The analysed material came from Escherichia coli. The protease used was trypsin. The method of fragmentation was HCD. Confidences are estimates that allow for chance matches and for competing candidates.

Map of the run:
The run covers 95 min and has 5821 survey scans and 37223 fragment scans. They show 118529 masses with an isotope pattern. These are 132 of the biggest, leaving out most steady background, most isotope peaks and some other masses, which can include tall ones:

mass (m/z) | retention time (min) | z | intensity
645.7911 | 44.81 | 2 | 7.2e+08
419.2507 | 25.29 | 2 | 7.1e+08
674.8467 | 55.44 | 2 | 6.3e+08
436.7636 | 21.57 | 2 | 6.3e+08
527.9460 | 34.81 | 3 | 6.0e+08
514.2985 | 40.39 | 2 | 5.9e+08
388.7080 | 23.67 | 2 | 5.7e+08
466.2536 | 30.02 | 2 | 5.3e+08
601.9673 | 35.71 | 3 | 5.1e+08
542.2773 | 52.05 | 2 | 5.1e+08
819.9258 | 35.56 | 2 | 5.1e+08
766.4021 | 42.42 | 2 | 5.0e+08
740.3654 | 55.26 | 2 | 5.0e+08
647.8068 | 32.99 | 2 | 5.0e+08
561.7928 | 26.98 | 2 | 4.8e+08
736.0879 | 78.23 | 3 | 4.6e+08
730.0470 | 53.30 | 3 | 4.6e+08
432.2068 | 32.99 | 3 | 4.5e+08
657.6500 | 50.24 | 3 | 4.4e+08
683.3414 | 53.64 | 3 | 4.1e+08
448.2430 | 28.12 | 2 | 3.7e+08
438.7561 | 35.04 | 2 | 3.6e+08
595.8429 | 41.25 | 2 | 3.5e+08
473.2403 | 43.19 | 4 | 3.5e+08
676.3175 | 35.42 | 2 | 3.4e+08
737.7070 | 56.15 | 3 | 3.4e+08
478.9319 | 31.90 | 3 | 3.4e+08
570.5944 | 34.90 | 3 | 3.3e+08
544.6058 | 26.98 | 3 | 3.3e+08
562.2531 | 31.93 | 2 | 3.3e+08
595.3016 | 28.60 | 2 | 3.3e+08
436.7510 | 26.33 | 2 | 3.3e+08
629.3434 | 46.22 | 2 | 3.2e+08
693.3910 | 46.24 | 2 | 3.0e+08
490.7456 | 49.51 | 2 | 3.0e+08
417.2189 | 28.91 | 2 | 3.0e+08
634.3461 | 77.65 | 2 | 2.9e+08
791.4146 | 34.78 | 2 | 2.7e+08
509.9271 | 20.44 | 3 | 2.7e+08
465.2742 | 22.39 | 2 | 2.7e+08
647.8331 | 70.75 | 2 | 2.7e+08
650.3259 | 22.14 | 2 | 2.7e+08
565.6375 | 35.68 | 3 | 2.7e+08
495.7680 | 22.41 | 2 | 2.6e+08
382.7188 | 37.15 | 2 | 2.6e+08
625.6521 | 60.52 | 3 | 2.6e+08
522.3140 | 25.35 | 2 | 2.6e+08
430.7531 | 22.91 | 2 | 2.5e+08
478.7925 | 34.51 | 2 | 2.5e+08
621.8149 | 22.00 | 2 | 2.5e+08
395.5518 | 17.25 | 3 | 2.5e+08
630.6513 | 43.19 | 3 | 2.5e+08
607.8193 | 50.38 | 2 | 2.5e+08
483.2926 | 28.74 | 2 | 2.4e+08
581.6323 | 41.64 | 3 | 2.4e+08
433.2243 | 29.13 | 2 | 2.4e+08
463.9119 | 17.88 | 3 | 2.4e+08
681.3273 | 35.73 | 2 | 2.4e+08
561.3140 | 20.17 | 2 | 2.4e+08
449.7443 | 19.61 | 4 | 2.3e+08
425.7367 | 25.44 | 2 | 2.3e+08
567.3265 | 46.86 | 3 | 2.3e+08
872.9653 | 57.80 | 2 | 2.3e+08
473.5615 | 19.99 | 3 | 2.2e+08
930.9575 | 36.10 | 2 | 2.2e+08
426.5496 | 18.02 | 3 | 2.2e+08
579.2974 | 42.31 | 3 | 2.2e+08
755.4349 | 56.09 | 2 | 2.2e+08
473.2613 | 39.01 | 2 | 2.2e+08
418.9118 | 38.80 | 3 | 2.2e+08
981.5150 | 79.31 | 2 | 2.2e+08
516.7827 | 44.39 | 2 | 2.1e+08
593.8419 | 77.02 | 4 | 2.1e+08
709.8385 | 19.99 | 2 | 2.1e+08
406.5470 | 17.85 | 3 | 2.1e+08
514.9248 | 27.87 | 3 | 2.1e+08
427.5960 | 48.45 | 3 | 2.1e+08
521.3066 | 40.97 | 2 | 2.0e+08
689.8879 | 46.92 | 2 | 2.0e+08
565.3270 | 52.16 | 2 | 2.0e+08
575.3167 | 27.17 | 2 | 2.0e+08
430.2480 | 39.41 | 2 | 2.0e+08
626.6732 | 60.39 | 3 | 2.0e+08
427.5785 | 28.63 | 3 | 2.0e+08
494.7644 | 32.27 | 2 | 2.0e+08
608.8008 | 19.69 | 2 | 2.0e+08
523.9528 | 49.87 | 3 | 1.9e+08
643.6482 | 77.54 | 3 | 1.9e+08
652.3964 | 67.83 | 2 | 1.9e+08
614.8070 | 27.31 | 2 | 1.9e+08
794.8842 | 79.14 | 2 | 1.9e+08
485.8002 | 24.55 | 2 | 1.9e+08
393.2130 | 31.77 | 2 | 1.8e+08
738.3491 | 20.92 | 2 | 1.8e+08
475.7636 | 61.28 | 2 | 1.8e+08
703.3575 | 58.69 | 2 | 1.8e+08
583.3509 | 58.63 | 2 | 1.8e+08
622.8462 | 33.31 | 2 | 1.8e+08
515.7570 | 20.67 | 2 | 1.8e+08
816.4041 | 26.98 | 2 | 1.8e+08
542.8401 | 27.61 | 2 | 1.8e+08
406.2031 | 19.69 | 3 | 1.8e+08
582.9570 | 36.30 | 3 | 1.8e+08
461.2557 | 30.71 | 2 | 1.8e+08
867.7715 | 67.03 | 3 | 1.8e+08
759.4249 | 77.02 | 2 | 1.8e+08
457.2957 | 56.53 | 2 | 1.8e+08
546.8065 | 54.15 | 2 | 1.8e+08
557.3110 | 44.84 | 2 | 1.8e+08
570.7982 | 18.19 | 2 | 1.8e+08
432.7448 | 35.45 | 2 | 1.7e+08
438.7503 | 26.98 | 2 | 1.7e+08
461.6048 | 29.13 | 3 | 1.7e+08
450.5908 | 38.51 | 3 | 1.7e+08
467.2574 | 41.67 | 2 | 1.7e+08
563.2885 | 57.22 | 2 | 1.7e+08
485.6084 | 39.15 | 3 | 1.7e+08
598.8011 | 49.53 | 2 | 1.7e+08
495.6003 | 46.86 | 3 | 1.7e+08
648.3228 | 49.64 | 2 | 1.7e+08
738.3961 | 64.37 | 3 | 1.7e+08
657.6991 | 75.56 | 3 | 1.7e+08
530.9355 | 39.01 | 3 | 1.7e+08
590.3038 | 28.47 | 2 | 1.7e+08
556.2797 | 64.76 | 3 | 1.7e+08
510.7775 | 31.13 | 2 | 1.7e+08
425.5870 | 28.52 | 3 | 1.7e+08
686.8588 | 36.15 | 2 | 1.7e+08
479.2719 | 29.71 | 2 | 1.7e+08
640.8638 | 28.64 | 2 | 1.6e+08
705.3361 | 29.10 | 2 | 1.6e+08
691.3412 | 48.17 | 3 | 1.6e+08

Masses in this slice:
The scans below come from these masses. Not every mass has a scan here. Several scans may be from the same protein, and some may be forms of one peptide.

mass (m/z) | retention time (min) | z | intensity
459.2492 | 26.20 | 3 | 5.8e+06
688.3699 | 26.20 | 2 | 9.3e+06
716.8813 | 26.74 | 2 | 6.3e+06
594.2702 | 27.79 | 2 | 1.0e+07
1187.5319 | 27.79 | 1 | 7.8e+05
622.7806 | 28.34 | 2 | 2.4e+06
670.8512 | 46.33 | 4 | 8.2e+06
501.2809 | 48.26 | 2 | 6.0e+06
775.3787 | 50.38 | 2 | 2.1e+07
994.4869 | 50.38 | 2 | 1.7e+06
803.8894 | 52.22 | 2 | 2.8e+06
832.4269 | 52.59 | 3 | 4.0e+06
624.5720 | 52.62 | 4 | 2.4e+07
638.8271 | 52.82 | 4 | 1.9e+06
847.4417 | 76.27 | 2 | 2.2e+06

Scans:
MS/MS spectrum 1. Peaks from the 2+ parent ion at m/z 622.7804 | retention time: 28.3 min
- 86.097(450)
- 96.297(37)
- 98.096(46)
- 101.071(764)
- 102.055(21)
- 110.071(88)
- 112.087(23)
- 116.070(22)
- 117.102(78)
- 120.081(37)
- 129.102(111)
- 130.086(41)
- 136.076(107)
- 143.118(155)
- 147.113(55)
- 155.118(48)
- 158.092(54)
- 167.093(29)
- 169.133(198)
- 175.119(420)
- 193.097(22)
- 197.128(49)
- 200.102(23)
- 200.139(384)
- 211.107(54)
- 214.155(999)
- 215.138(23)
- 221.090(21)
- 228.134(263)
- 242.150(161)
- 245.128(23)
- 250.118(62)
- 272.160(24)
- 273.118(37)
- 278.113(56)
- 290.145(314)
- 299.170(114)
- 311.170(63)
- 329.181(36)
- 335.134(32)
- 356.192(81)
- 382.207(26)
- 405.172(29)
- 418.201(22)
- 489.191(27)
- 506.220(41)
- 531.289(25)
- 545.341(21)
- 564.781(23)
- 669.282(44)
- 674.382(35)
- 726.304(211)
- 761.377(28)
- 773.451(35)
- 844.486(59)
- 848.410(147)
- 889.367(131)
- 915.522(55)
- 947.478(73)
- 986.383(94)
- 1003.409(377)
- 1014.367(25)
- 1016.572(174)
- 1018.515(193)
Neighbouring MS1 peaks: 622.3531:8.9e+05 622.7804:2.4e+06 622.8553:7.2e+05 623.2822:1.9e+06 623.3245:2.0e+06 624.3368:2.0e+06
Putative IDs:
1) [+57.0215]-AINYGYTDDR 0.70
From: Fructose-bisphosphate aldolase class 1 (fbaB, P0A991), if the peptide is right
Peak labels: 175.119 (y1 +R), 290.145 (y2 +D), 405.172 (y3 +D), 506.220 (y4 +T), 669.282 (y5 +Y), 726.304 (y6 +G), 889.367 (y7 +Y), 1003.409 (y8 +N), 242.150 (b2 +[+57.0215]-AI), 356.192 (b3 +N), 158.092 (y1-NH3), 273.118 (y2-NH3), 489.191 (y4-NH3), 986.383 (y8-NH3), 101.071 (a1), 214.155 (a2), 193.097 (internal YG-CO), 200.139 (internal IN-CO), 221.090 (internal YG), 228.134 (internal IN), 250.118 (internal NY-CO), 278.113 (internal NY), 335.134 (internal NYG), 86.097 (immonium L/I), 112.087 (immonium R-NH3), 136.076 (immonium Y)

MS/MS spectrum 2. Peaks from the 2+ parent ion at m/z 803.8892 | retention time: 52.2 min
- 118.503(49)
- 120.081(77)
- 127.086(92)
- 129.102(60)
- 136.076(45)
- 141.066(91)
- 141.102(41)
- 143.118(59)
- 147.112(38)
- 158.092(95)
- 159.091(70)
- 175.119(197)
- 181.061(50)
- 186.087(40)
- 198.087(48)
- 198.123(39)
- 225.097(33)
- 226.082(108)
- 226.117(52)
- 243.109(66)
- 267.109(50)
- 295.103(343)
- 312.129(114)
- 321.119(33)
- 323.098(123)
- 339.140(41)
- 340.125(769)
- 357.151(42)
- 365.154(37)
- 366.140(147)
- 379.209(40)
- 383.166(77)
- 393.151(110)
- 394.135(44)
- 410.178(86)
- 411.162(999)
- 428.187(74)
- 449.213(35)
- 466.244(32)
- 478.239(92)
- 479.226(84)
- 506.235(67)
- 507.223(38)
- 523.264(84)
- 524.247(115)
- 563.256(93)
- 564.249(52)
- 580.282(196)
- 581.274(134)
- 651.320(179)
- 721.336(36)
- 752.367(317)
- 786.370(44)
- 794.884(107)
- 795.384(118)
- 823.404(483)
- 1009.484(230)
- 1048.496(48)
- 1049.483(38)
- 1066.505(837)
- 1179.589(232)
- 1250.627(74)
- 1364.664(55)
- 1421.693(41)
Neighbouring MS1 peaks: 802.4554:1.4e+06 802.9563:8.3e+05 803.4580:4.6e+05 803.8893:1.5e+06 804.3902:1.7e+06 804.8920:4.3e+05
Putative IDs:
1) [+57.0215]-QGNALGWATAGGSGFR 0.25
From: Small ribosomal subunit protein uS11 (rpsK, P0A7S1), if the peptide is right
Peak labels: 175.119 (y1 +R), 379.209 (y3 +GF), 466.244 (y4 +S), 523.264 (y5 +G), 580.282 (y6 +G), 651.320 (y7 +A), 752.367 (y8 +T), 823.404 (y9 +A), 1009.484 (y10 +W), 1066.505 (y11 +G), 1179.589 (y12 +L), 1250.627 (y13 +A), 1364.664 (y14 +N), 1421.693 (y15 +G), 186.087 (b1 +[+57.0215]-Q), 243.109 (b2 +G), 357.151 (b3 +N), 428.187 (b4 +A), 449.213 (y4-NH3), 506.235 (y5-NH3), 563.256 (y6-NH3), 1048.496 (y11-H2O), 1049.483 (y11-NH3), 225.097 (b2-H2O), 226.082 (b2-NH3), 339.140 (b3-H2O), 340.125 (b3-NH3), 410.178 (b4-H2O), 411.162 (b4-NH3), 524.247 (b5-NH3), 158.092 (a1), 794.884 (precursor-H2O++), 120.081 (immonium F), 159.091 (immonium W), 795.384 (precursor-H2O++ 13C)

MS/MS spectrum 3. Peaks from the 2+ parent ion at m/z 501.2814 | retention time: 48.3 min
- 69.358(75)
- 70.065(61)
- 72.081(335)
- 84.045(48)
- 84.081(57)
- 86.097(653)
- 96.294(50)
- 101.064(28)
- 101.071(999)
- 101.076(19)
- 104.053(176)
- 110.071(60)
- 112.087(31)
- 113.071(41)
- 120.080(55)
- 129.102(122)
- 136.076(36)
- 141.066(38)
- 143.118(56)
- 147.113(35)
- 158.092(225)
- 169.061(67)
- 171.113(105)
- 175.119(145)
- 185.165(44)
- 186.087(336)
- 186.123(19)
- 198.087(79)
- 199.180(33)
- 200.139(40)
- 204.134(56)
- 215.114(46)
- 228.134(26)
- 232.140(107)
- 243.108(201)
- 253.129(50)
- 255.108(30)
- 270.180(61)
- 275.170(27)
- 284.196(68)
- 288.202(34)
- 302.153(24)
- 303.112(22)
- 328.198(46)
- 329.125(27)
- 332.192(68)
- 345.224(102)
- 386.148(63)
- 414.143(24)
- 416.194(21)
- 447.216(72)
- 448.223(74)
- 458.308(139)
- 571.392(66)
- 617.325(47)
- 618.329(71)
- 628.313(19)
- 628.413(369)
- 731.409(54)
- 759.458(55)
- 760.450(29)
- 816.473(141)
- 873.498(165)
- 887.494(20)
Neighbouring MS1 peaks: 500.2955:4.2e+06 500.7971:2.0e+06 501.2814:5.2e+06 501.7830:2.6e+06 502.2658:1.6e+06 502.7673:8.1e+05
Putative IDs:
1) [+57.0215]-AGGMGLILGR 0.85
From: Fructose-bisphosphate aldolase class 1 (fbaB, P0A991)
Peak labels: 175.119 (y1 +R), 232.140 (y2 +G), 345.224 (y3 +L), 458.308 (y4 +I), 571.392 (y5 +L), 628.413 (y6 +G), 759.458 (y7 +M), 816.473 (y8 +G), 873.498 (y9 +G), 186.087 (b2 +[+57.0215]-AG), 243.108 (b3 +G), 328.198 (y3-NH3), 101.071 (a1), 158.092 (a2), 215.114 (a3), 143.118 (internal GL-CO), 171.113 (internal GL), 284.196 (internal GLI), 302.153 (internal MGL), 303.112 (internal GGMG), 86.097 (immonium L/I), 104.053 (immonium M), 112.087 (immonium R-NH3)

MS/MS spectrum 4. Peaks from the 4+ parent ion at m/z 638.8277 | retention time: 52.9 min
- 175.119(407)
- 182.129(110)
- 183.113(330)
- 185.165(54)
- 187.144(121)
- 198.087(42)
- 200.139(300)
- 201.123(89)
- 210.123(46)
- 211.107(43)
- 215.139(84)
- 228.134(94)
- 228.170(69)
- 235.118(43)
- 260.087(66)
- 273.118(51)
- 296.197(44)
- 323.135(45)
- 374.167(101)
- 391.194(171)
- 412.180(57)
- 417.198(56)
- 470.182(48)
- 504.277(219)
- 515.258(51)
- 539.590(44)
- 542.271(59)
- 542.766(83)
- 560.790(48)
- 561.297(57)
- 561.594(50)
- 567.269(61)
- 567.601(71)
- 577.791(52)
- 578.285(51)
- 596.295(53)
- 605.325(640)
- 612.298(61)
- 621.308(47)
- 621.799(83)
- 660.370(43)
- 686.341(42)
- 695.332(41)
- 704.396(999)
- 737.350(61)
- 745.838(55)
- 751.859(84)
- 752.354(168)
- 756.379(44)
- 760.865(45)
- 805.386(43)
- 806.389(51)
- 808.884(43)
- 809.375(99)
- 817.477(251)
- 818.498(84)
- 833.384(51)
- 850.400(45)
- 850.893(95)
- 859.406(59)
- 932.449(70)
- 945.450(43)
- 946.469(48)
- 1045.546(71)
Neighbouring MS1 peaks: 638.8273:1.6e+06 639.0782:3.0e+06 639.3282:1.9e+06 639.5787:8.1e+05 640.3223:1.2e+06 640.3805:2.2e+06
Putative IDs:
1) QVSDGVAH[+57.0215]IHASFNNTIVTITDR 0.30
2) QVSDGVAHIH[+57.0215]ASFNNTIVTITDR 0.05
From: Small ribosomal subunit protein uS11 (rpsK, P0A7S1), if the peptide is right
Peak labels, assuming the first: 175.119 (y1 +R), 391.194 (y3 +TD), 504.277 (y4 +I), 605.325 (y5 +T), 704.396 (y6 +V), 817.477 (y7 +I), 228.134 (b2 +QV), 760.865 (b14++), 273.118 (y2-NH3), 374.167 (y3-NH3), 210.123 (b2-H2O), 211.107 (b2-NH3), 412.180 (b4-H2O), 833.384 (b8-H2O), 417.198 (b8-H2O++), 946.469 (b9-H2O), 542.271 (b10-H2O++), 542.766 (b10-NH3++), 577.791 (b11-H2O++), 578.285 (b11-NH3++), 621.308 (b12-H2O++), 621.799 (b12-NH3++), 695.332 (b13-NH3++), 751.859 (b14-H2O++), 752.354 (b14-NH3++), 808.884 (b15-H2O++), 809.375 (b15-NH3++), 859.406 (b16-H2O++), 200.139 (a2), 183.113 (internal VT-H2O), 187.144 (internal TI-CO), 201.123 (internal VT), 215.139 (internal TI), 260.087 (internal SDG)

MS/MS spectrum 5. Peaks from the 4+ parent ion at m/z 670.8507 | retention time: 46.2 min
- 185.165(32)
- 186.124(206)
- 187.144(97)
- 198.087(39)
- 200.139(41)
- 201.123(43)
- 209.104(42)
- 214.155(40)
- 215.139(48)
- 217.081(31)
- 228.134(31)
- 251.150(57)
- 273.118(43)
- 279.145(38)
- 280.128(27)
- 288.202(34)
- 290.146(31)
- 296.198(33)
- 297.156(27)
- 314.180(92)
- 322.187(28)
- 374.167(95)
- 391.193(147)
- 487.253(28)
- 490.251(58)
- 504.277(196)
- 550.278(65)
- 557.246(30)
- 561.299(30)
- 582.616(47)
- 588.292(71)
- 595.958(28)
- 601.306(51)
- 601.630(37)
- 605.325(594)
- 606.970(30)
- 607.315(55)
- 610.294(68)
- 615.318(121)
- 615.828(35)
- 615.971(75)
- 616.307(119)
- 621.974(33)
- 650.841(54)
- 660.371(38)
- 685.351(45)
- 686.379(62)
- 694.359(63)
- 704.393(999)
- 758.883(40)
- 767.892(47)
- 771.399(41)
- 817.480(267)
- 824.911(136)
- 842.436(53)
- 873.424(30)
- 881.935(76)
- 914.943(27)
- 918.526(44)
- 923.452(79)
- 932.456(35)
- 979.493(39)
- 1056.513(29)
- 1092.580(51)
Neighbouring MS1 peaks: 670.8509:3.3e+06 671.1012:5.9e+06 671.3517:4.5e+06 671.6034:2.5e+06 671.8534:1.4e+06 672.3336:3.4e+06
Putative IDs:
1) [+57.0215]-KQVSDGVAHIHASFNNTIVTITDR 0.80
2) K[+57.0215]QVSDGVAHIHASFNNTIVTITDR 0.05
From: Small ribosomal subunit protein uS11 (rpsK, P0A7S1)
Peak labels, assuming the first: 290.146 (y2 +DR), 391.193 (y3 +T), 504.277 (y4 +I), 605.325 (y5 +T), 704.393 (y6 +V), 817.480 (y7 +I), 918.526 (y8 +T), 186.124 (b1 +[+57.0215]-K), 314.180 (b2 +Q), 771.399 (b7), 842.436 (b8 +A), 979.493 (b9 +H), 490.251 (b9++), 1092.580 (b10 +I), 650.841 (b12++ +HA), 694.359 (b13++ +S), 767.892 (b14++ +F), 824.911 (b15++ +N), 550.278 (b15+++), 881.935 (b16++ +N), 588.292 (b16+++), 932.456 (b17++ +T), 621.974 (b17+++), 273.118 (y2-NH3), 374.167 (y3-NH3), 487.253 (y4-NH3), 686.379 (y6-H2O), 297.156 (b2-NH3), 685.351 (b13-H2O++), 758.883 (b14-H2O++), 873.424 (b16-NH3++), 923.452 (b17-H2O++), 187.144 (internal TI-CO), 200.139 (internal QV-CO), 201.123 (internal VT), 209.104 (internal AH), 215.139 (internal TI), 217.081 (internal TD), 228.134 (internal QV), 251.150 (internal HI), 322.187 (internal AHI)

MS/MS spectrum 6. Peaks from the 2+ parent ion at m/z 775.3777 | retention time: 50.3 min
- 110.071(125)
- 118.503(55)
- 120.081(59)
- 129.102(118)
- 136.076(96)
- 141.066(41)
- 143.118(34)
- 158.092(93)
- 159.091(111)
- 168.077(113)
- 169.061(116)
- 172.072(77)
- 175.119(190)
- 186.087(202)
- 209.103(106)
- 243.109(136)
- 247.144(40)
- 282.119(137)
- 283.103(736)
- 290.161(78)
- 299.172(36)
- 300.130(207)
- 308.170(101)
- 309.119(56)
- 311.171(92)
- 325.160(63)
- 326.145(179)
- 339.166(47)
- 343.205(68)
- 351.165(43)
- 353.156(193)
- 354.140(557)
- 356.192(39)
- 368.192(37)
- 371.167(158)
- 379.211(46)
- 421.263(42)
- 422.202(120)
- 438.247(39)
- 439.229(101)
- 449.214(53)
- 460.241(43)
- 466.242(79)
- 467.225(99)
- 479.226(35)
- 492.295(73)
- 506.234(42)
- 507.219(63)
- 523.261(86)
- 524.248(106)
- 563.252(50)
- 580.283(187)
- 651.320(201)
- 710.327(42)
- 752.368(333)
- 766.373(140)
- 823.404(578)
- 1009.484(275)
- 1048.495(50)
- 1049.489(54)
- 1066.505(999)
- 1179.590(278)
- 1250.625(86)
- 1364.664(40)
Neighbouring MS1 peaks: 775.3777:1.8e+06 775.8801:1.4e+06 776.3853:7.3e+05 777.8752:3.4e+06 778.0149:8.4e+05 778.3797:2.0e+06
Putative IDs:
1) QGNALGWATAGGSGFR 0.99
From: Small ribosomal subunit protein uS11 (rpsK, P0A7S1)
Peak labels: 175.119 (y1 +R), 379.211 (y3 +GF), 466.242 (y4 +S), 523.261 (y5 +G), 580.283 (y6 +G), 651.320 (y7 +A), 752.368 (y8 +T), 823.404 (y9 +A), 1009.484 (y10 +W), 1066.505 (y11 +G), 1179.590 (y12 +L), 1250.625 (y13 +A), 1364.664 (y14 +N), 186.087 (b2 +QG), 300.130 (b3 +N), 371.167 (b4 +A), 449.214 (y4-NH3), 506.234 (y5-NH3), 563.252 (y6-NH3), 1048.495 (y11-H2O), 168.077 (b2-H2O), 169.061 (b2-NH3), 282.119 (b3-H2O), 283.103 (b3-NH3), 353.156 (b4-H2O), 354.140 (b4-NH3), 467.225 (b5-NH3), 524.248 (b6-NH3), 710.327 (b7-NH3), 158.092 (a2), 766.373 (precursor-H2O++), 172.072 (internal GN), 243.109 (internal GNA), 299.172 (internal NAL), 356.192 (internal GNAL), 120.081 (immonium F), 159.091 (immonium W), 1049.489 (y11-H2O 13C)

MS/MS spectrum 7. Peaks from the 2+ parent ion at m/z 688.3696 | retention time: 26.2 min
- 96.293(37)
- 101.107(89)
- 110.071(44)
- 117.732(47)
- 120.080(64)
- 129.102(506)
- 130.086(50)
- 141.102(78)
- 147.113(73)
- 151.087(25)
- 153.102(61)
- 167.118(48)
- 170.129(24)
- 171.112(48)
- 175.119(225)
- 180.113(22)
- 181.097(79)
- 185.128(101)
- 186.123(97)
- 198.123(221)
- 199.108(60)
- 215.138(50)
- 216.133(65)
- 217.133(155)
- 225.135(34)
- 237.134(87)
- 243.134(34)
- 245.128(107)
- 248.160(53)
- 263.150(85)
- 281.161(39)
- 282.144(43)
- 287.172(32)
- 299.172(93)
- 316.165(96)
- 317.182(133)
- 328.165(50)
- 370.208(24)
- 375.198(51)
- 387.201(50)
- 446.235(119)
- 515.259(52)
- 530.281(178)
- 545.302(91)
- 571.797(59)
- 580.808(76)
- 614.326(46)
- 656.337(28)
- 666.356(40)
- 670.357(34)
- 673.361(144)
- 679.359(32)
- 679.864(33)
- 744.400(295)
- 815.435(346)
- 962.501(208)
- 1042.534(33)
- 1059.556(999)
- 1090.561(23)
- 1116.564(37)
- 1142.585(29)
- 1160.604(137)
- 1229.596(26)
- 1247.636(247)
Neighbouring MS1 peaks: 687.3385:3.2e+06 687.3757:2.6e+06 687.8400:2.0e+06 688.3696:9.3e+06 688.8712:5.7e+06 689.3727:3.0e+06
Putative IDs:
1) KSTPFAAQVAAER 0.99
From: Small ribosomal subunit protein uS11 (rpsK, P0A7S1)
Peak labels: 175.119 (y1 +R), 375.198 (y3 +AE), 446.235 (y4 +A), 545.302 (y5 +V), 673.361 (y6 +Q), 744.400 (y7 +A), 815.435 (y8 +A), 962.501 (y9 +F), 1059.556 (y10 +P), 530.281 (y10++), 1160.604 (y11 +T), 580.808 (y11++), 1247.636 (y12 +S), 216.133 (b2 +KS), 317.182 (b3 +T), 656.337 (y6-NH3), 1042.534 (y10-NH3), 1142.585 (y11-H2O), 571.797 (y11-H2O++), 198.123 (b2-H2O), 199.108 (b2-NH3), 299.172 (b3-H2O), 614.326 (b6-H2O), 101.107 (a1), 679.359 (precursor-H2O++), 171.112 (internal VA), 217.133 (internal PF-CO), 245.128 (internal PF), 316.165 (internal PFA), 370.208 (internal AAQV), 387.201 (internal PFAA), 515.259 (internal PFAAQ), 120.080 (immonium F), 679.864 (precursor-H2O++ 13C)

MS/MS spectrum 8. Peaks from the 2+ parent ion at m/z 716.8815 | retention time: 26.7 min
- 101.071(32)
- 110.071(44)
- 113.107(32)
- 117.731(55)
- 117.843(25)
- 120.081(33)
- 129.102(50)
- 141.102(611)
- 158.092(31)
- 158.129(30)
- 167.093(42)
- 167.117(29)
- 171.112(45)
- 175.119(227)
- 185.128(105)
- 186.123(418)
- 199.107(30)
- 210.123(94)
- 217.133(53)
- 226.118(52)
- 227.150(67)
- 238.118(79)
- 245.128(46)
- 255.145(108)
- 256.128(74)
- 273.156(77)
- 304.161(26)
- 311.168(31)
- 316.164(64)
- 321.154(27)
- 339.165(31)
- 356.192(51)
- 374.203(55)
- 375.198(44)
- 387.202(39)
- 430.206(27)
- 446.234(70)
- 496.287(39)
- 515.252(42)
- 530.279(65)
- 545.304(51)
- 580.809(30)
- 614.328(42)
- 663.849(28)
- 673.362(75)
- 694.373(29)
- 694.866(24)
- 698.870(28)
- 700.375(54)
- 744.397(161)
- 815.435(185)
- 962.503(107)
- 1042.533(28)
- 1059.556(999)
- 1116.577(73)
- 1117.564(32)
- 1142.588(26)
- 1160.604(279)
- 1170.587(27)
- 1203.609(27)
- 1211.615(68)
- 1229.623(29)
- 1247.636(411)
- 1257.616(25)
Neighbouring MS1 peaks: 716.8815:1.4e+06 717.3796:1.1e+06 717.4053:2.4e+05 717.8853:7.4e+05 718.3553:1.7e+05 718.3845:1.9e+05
Relative to scan 7, this peptide measures about 57.02 Da heavier. Shared peaks include scan 7's y7, y8, y9, y10, y10++, y11, y11++ and y12. Moved by the same mass: scan 7's b2 to 273.156, b3 to 374.203.
Putative IDs:
1) [+57.0215]-KSTPFAAQVAAER 0.85
2) K[+57.0215]STPFAAQVAAER 0.05
From: Small ribosomal subunit protein uS11 (rpsK, P0A7S1)
Peak labels, assuming the first: 175.119 (y1 +R), 304.161 (y2 +E), 375.198 (y3 +A), 446.234 (y4 +A), 545.304 (y5 +V), 673.362 (y6 +Q), 744.397 (y7 +A), 815.435 (y8 +A), 962.503 (y9 +F), 1059.556 (y10 +P), 530.279 (y10++), 1160.604 (y11 +T), 580.809 (y11++), 1247.636 (y12 +S), 186.123 (b1 +[+57.0215]-K), 273.156 (b2 +S), 374.203 (b3 +T), 158.092 (y1-NH3), 1042.533 (y10-NH3), 1142.588 (y11-H2O), 1229.623 (y12-H2O), 255.145 (b2-H2O), 256.128 (b2-NH3), 356.192 (b3-H2O), 158.129 (a1), 171.112 (internal VA), 199.107 (internal TP), 217.133 (internal PF-CO), 245.128 (internal PF), 316.164 (internal PFA), 387.202 (internal PFAA), 614.328 (internal PFAAQV), 101.071 (immonium Q), 120.081 (immonium F)

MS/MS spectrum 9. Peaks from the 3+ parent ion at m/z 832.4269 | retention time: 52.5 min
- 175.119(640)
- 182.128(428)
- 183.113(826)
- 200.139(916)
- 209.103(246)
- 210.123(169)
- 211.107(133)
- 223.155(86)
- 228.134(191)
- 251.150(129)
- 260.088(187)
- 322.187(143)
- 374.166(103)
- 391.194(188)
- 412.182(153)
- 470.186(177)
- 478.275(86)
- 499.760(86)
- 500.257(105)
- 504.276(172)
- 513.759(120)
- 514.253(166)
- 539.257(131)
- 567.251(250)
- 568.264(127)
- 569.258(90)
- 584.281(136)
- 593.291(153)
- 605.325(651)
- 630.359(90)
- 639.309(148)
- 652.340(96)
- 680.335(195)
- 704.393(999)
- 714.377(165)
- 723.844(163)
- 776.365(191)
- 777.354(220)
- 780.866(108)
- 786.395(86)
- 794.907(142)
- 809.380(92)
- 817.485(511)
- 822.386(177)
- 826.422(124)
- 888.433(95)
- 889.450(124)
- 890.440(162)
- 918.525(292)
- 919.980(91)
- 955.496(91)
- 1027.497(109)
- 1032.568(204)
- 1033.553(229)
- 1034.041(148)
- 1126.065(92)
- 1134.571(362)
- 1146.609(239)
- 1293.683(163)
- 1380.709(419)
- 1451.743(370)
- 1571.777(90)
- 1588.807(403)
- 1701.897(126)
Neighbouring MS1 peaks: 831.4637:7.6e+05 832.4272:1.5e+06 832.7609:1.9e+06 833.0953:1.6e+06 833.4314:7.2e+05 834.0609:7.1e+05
Putative IDs:
1) QVSDGVAHIHASFNNTIVTITDR 0.99
From: Small ribosomal subunit protein uS11 (rpsK, P0A7S1)
Peak labels: 175.119 (y1 +R), 391.194 (y3 +TD), 504.276 (y4 +I), 605.325 (y5 +T), 704.393 (y6 +V), 817.485 (y7 +I), 918.525 (y8 +T), 1032.568 (y9 +N), 1146.609 (y10 +N), 1293.683 (y11 +F), 1380.709 (y12 +S), 1451.743 (y13 +A), 1588.807 (y14 +H), 794.907 (y14++), 1701.897 (y15 +I), 919.980 (y16++ +H), 955.496 (y17++ +A), 1134.571 (y21++), 228.134 (b2 +QV), 374.166 (y3-NH3), 1571.777 (y14-NH3), 786.395 (y14-NH3++), 1126.065 (y21-NH3++), 210.123 (b2-H2O), 211.107 (b2-NH3), 412.182 (b4-H2O), 470.186 (b5-NH3), 569.258 (b6-NH3), 639.309 (b7-H2O), 776.365 (b8-H2O), 777.354 (b8-NH3), 889.450 (b9-H2O), 890.440 (b9-NH3), 1027.497 (b10-NH3), 513.759 (b10-H2O++), 514.253 (b10-NH3++), 593.291 (b12-NH3++), 723.844 (b14-NH3++), 780.866 (b15-NH3++), 200.139 (a2), 826.422 (precursor-H2O+++), 209.103 (internal AH), 223.155 (internal HI-CO), 251.150 (internal HI), 260.088 (internal SDG), 322.187 (internal AHI)

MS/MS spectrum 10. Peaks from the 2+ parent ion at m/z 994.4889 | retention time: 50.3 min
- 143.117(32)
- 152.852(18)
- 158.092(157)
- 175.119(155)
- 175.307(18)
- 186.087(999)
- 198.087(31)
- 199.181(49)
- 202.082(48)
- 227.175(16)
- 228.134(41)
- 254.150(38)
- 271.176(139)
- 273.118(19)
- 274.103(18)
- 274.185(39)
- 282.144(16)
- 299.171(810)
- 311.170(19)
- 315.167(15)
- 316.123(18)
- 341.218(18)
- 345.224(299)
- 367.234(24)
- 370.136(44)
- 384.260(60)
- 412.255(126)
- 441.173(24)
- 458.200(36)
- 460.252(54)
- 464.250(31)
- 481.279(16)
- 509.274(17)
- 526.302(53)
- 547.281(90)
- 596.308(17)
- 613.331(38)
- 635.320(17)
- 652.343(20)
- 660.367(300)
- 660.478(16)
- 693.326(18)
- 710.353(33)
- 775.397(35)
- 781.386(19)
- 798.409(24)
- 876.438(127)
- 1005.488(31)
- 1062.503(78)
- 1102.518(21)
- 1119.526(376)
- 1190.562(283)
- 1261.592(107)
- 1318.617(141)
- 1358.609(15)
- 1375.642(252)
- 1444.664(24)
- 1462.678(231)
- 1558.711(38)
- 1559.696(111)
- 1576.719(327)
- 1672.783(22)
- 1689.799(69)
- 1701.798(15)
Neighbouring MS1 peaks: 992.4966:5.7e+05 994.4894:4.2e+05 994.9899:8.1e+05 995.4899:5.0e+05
Putative IDs:
1) [+57.0215]-AGLINSGGAAGGETDLSDAVR 0.65
From: Fructose-bisphosphate aldolase class 1 (fbaB, P0A991), if the peptide is right
Peak labels: 175.119 (y1 +R), 274.185 (y2 +V), 345.224 (y3 +A), 460.252 (y4 +D), 547.281 (y5 +S), 660.367 (y6 +L), 775.397 (y7 +D), 876.438 (y8 +T), 1005.488 (y9 +E), 1062.503 (y10 +G), 1119.526 (y11 +G), 1190.562 (y12 +A), 1261.592 (y13 +A), 1318.617 (y14 +G), 1375.642 (y15 +G), 1462.678 (y16 +S), 1576.719 (y17 +N), 1689.799 (y18 +I), 186.087 (b2 +[+57.0215]-AG), 299.171 (b3 +L), 412.255 (b4 +I), 526.302 (b5 +N), 613.331 (b6 +S), 798.409 (b9 +GGA), 1358.609 (y15-NH3), 1444.664 (y16-H2O), 1558.711 (y17-H2O), 1559.696 (y17-NH3), 1672.783 (y18-NH3), 509.274 (b5-NH3), 596.308 (b6-NH3), 652.343 (b7-H2O), 781.386 (b9-NH3), 158.092 (a2), 271.176 (a3), 384.260 (a4), 199.181 (internal LI-CO), 202.082 (internal NS), 227.175 (internal LI), 228.134 (internal IN), 273.118 (internal SGGA), 274.103 (internal SDA), 315.167 (internal INS), 316.123 (internal NSGG), 341.218 (internal LIN)

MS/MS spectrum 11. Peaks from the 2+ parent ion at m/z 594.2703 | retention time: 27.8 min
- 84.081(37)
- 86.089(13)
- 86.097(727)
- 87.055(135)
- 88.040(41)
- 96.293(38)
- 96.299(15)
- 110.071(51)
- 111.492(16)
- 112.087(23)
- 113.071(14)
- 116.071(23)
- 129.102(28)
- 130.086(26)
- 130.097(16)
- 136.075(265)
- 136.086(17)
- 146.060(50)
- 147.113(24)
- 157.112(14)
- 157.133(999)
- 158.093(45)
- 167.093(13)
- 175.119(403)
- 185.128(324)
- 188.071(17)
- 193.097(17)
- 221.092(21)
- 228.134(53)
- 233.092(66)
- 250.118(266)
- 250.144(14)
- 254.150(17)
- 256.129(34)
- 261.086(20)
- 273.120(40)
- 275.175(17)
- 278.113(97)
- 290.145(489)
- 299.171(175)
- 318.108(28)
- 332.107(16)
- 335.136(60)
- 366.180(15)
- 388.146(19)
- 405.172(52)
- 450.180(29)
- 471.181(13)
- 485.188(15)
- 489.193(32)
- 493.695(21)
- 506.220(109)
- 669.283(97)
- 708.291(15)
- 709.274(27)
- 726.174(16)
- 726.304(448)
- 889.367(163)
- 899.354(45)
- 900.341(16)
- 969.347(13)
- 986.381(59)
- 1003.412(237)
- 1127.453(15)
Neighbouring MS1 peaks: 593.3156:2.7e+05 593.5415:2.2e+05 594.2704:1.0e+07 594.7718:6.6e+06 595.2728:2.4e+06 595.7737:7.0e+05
Putative IDs:
1) AINYGYTDDR 0.99
From: Fructose-bisphosphate aldolase class 1 (fbaB, P0A991)
Peak labels: 175.119 (y1 +R), 290.145 (y2 +D), 405.172 (y3 +D), 506.220 (y4 +T), 669.283 (y5 +Y), 726.304 (y6 +G), 889.367 (y7 +Y), 1003.412 (y8 +N), 185.128 (b2 +AI), 299.171 (b3 +N), 158.093 (y1-NH3), 273.120 (y2-NH3), 388.146 (y3-NH3), 489.193 (y4-NH3), 708.291 (y6-H2O), 709.274 (y6-NH3), 986.381 (y8-NH3), 493.695 (y8-NH3++), 157.133 (a2), 193.097 (internal YG-CO), 221.092 (internal YG), 228.134 (internal IN), 250.118 (internal NY-CO), 278.113 (internal NY), 332.107 (internal TDD), 335.136 (internal NYG), 86.097 (immonium L/I), 87.055 (immonium N), 88.040 (immonium D), 112.087 (immonium R-NH3), 136.075 (immonium Y)

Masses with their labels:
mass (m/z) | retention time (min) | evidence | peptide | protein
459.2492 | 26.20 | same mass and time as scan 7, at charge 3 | KSTPFAAQVAAER | rpsK
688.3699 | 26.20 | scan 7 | KSTPFAAQVAAER | rpsK
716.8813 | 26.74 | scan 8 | [+57.0215]-KSTPFAAQVAAER (site uncertain) | rpsK
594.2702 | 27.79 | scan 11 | AINYGYTDDR | fbaB
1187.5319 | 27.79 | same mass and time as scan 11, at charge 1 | AINYGYTDDR | fbaB
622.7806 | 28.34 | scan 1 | [+57.0215]-AINYGYTDDR (uncertain) | fbaB, if the peptide is right
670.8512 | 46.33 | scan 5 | [+57.0215]-KQVSDGVAHIHASFNNTIVTITDR (site uncertain) | rpsK
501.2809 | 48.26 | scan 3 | [+57.0215]-AGGMGLILGR | fbaB
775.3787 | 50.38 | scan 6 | QGNALGWATAGGSGFR | rpsK
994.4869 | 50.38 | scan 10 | [+57.0215]-AGLINSGGAAGGETDLSDAVR (uncertain) | fbaB, if the peptide is right
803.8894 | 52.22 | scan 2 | [+57.0215]-QGNALGWATAGGSGFR (only a guess) | rpsK, if the peptide is right
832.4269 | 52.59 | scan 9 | QVSDGVAHIHASFNNTIVTITDR | rpsK
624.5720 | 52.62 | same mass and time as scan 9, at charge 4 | QVSDGVAHIHASFNNTIVTITDR | rpsK
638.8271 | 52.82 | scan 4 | QVSDGVAH[+57.0215]IHASFNNTIVTITDR (only a guess) | rpsK, if the peptide is right
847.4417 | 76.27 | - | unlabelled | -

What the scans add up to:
- Scans 3 and 11: 2 peptides of Fructose-bisphosphate aldolase class 1 (fbaB, P0A991). These scans cover residues 249-258 and 312-321 of its 350 residues. Scans 1 and 10 may belong here too.
- Scans 5, 6, 7, 8 and 9: 4 peptides of Small ribosomal subunit protein uS11 (rpsK, P0A7S1). These scans cover residues 14-53 and 57-69 of its 129 residues. Scans 2 and 4 may belong here too.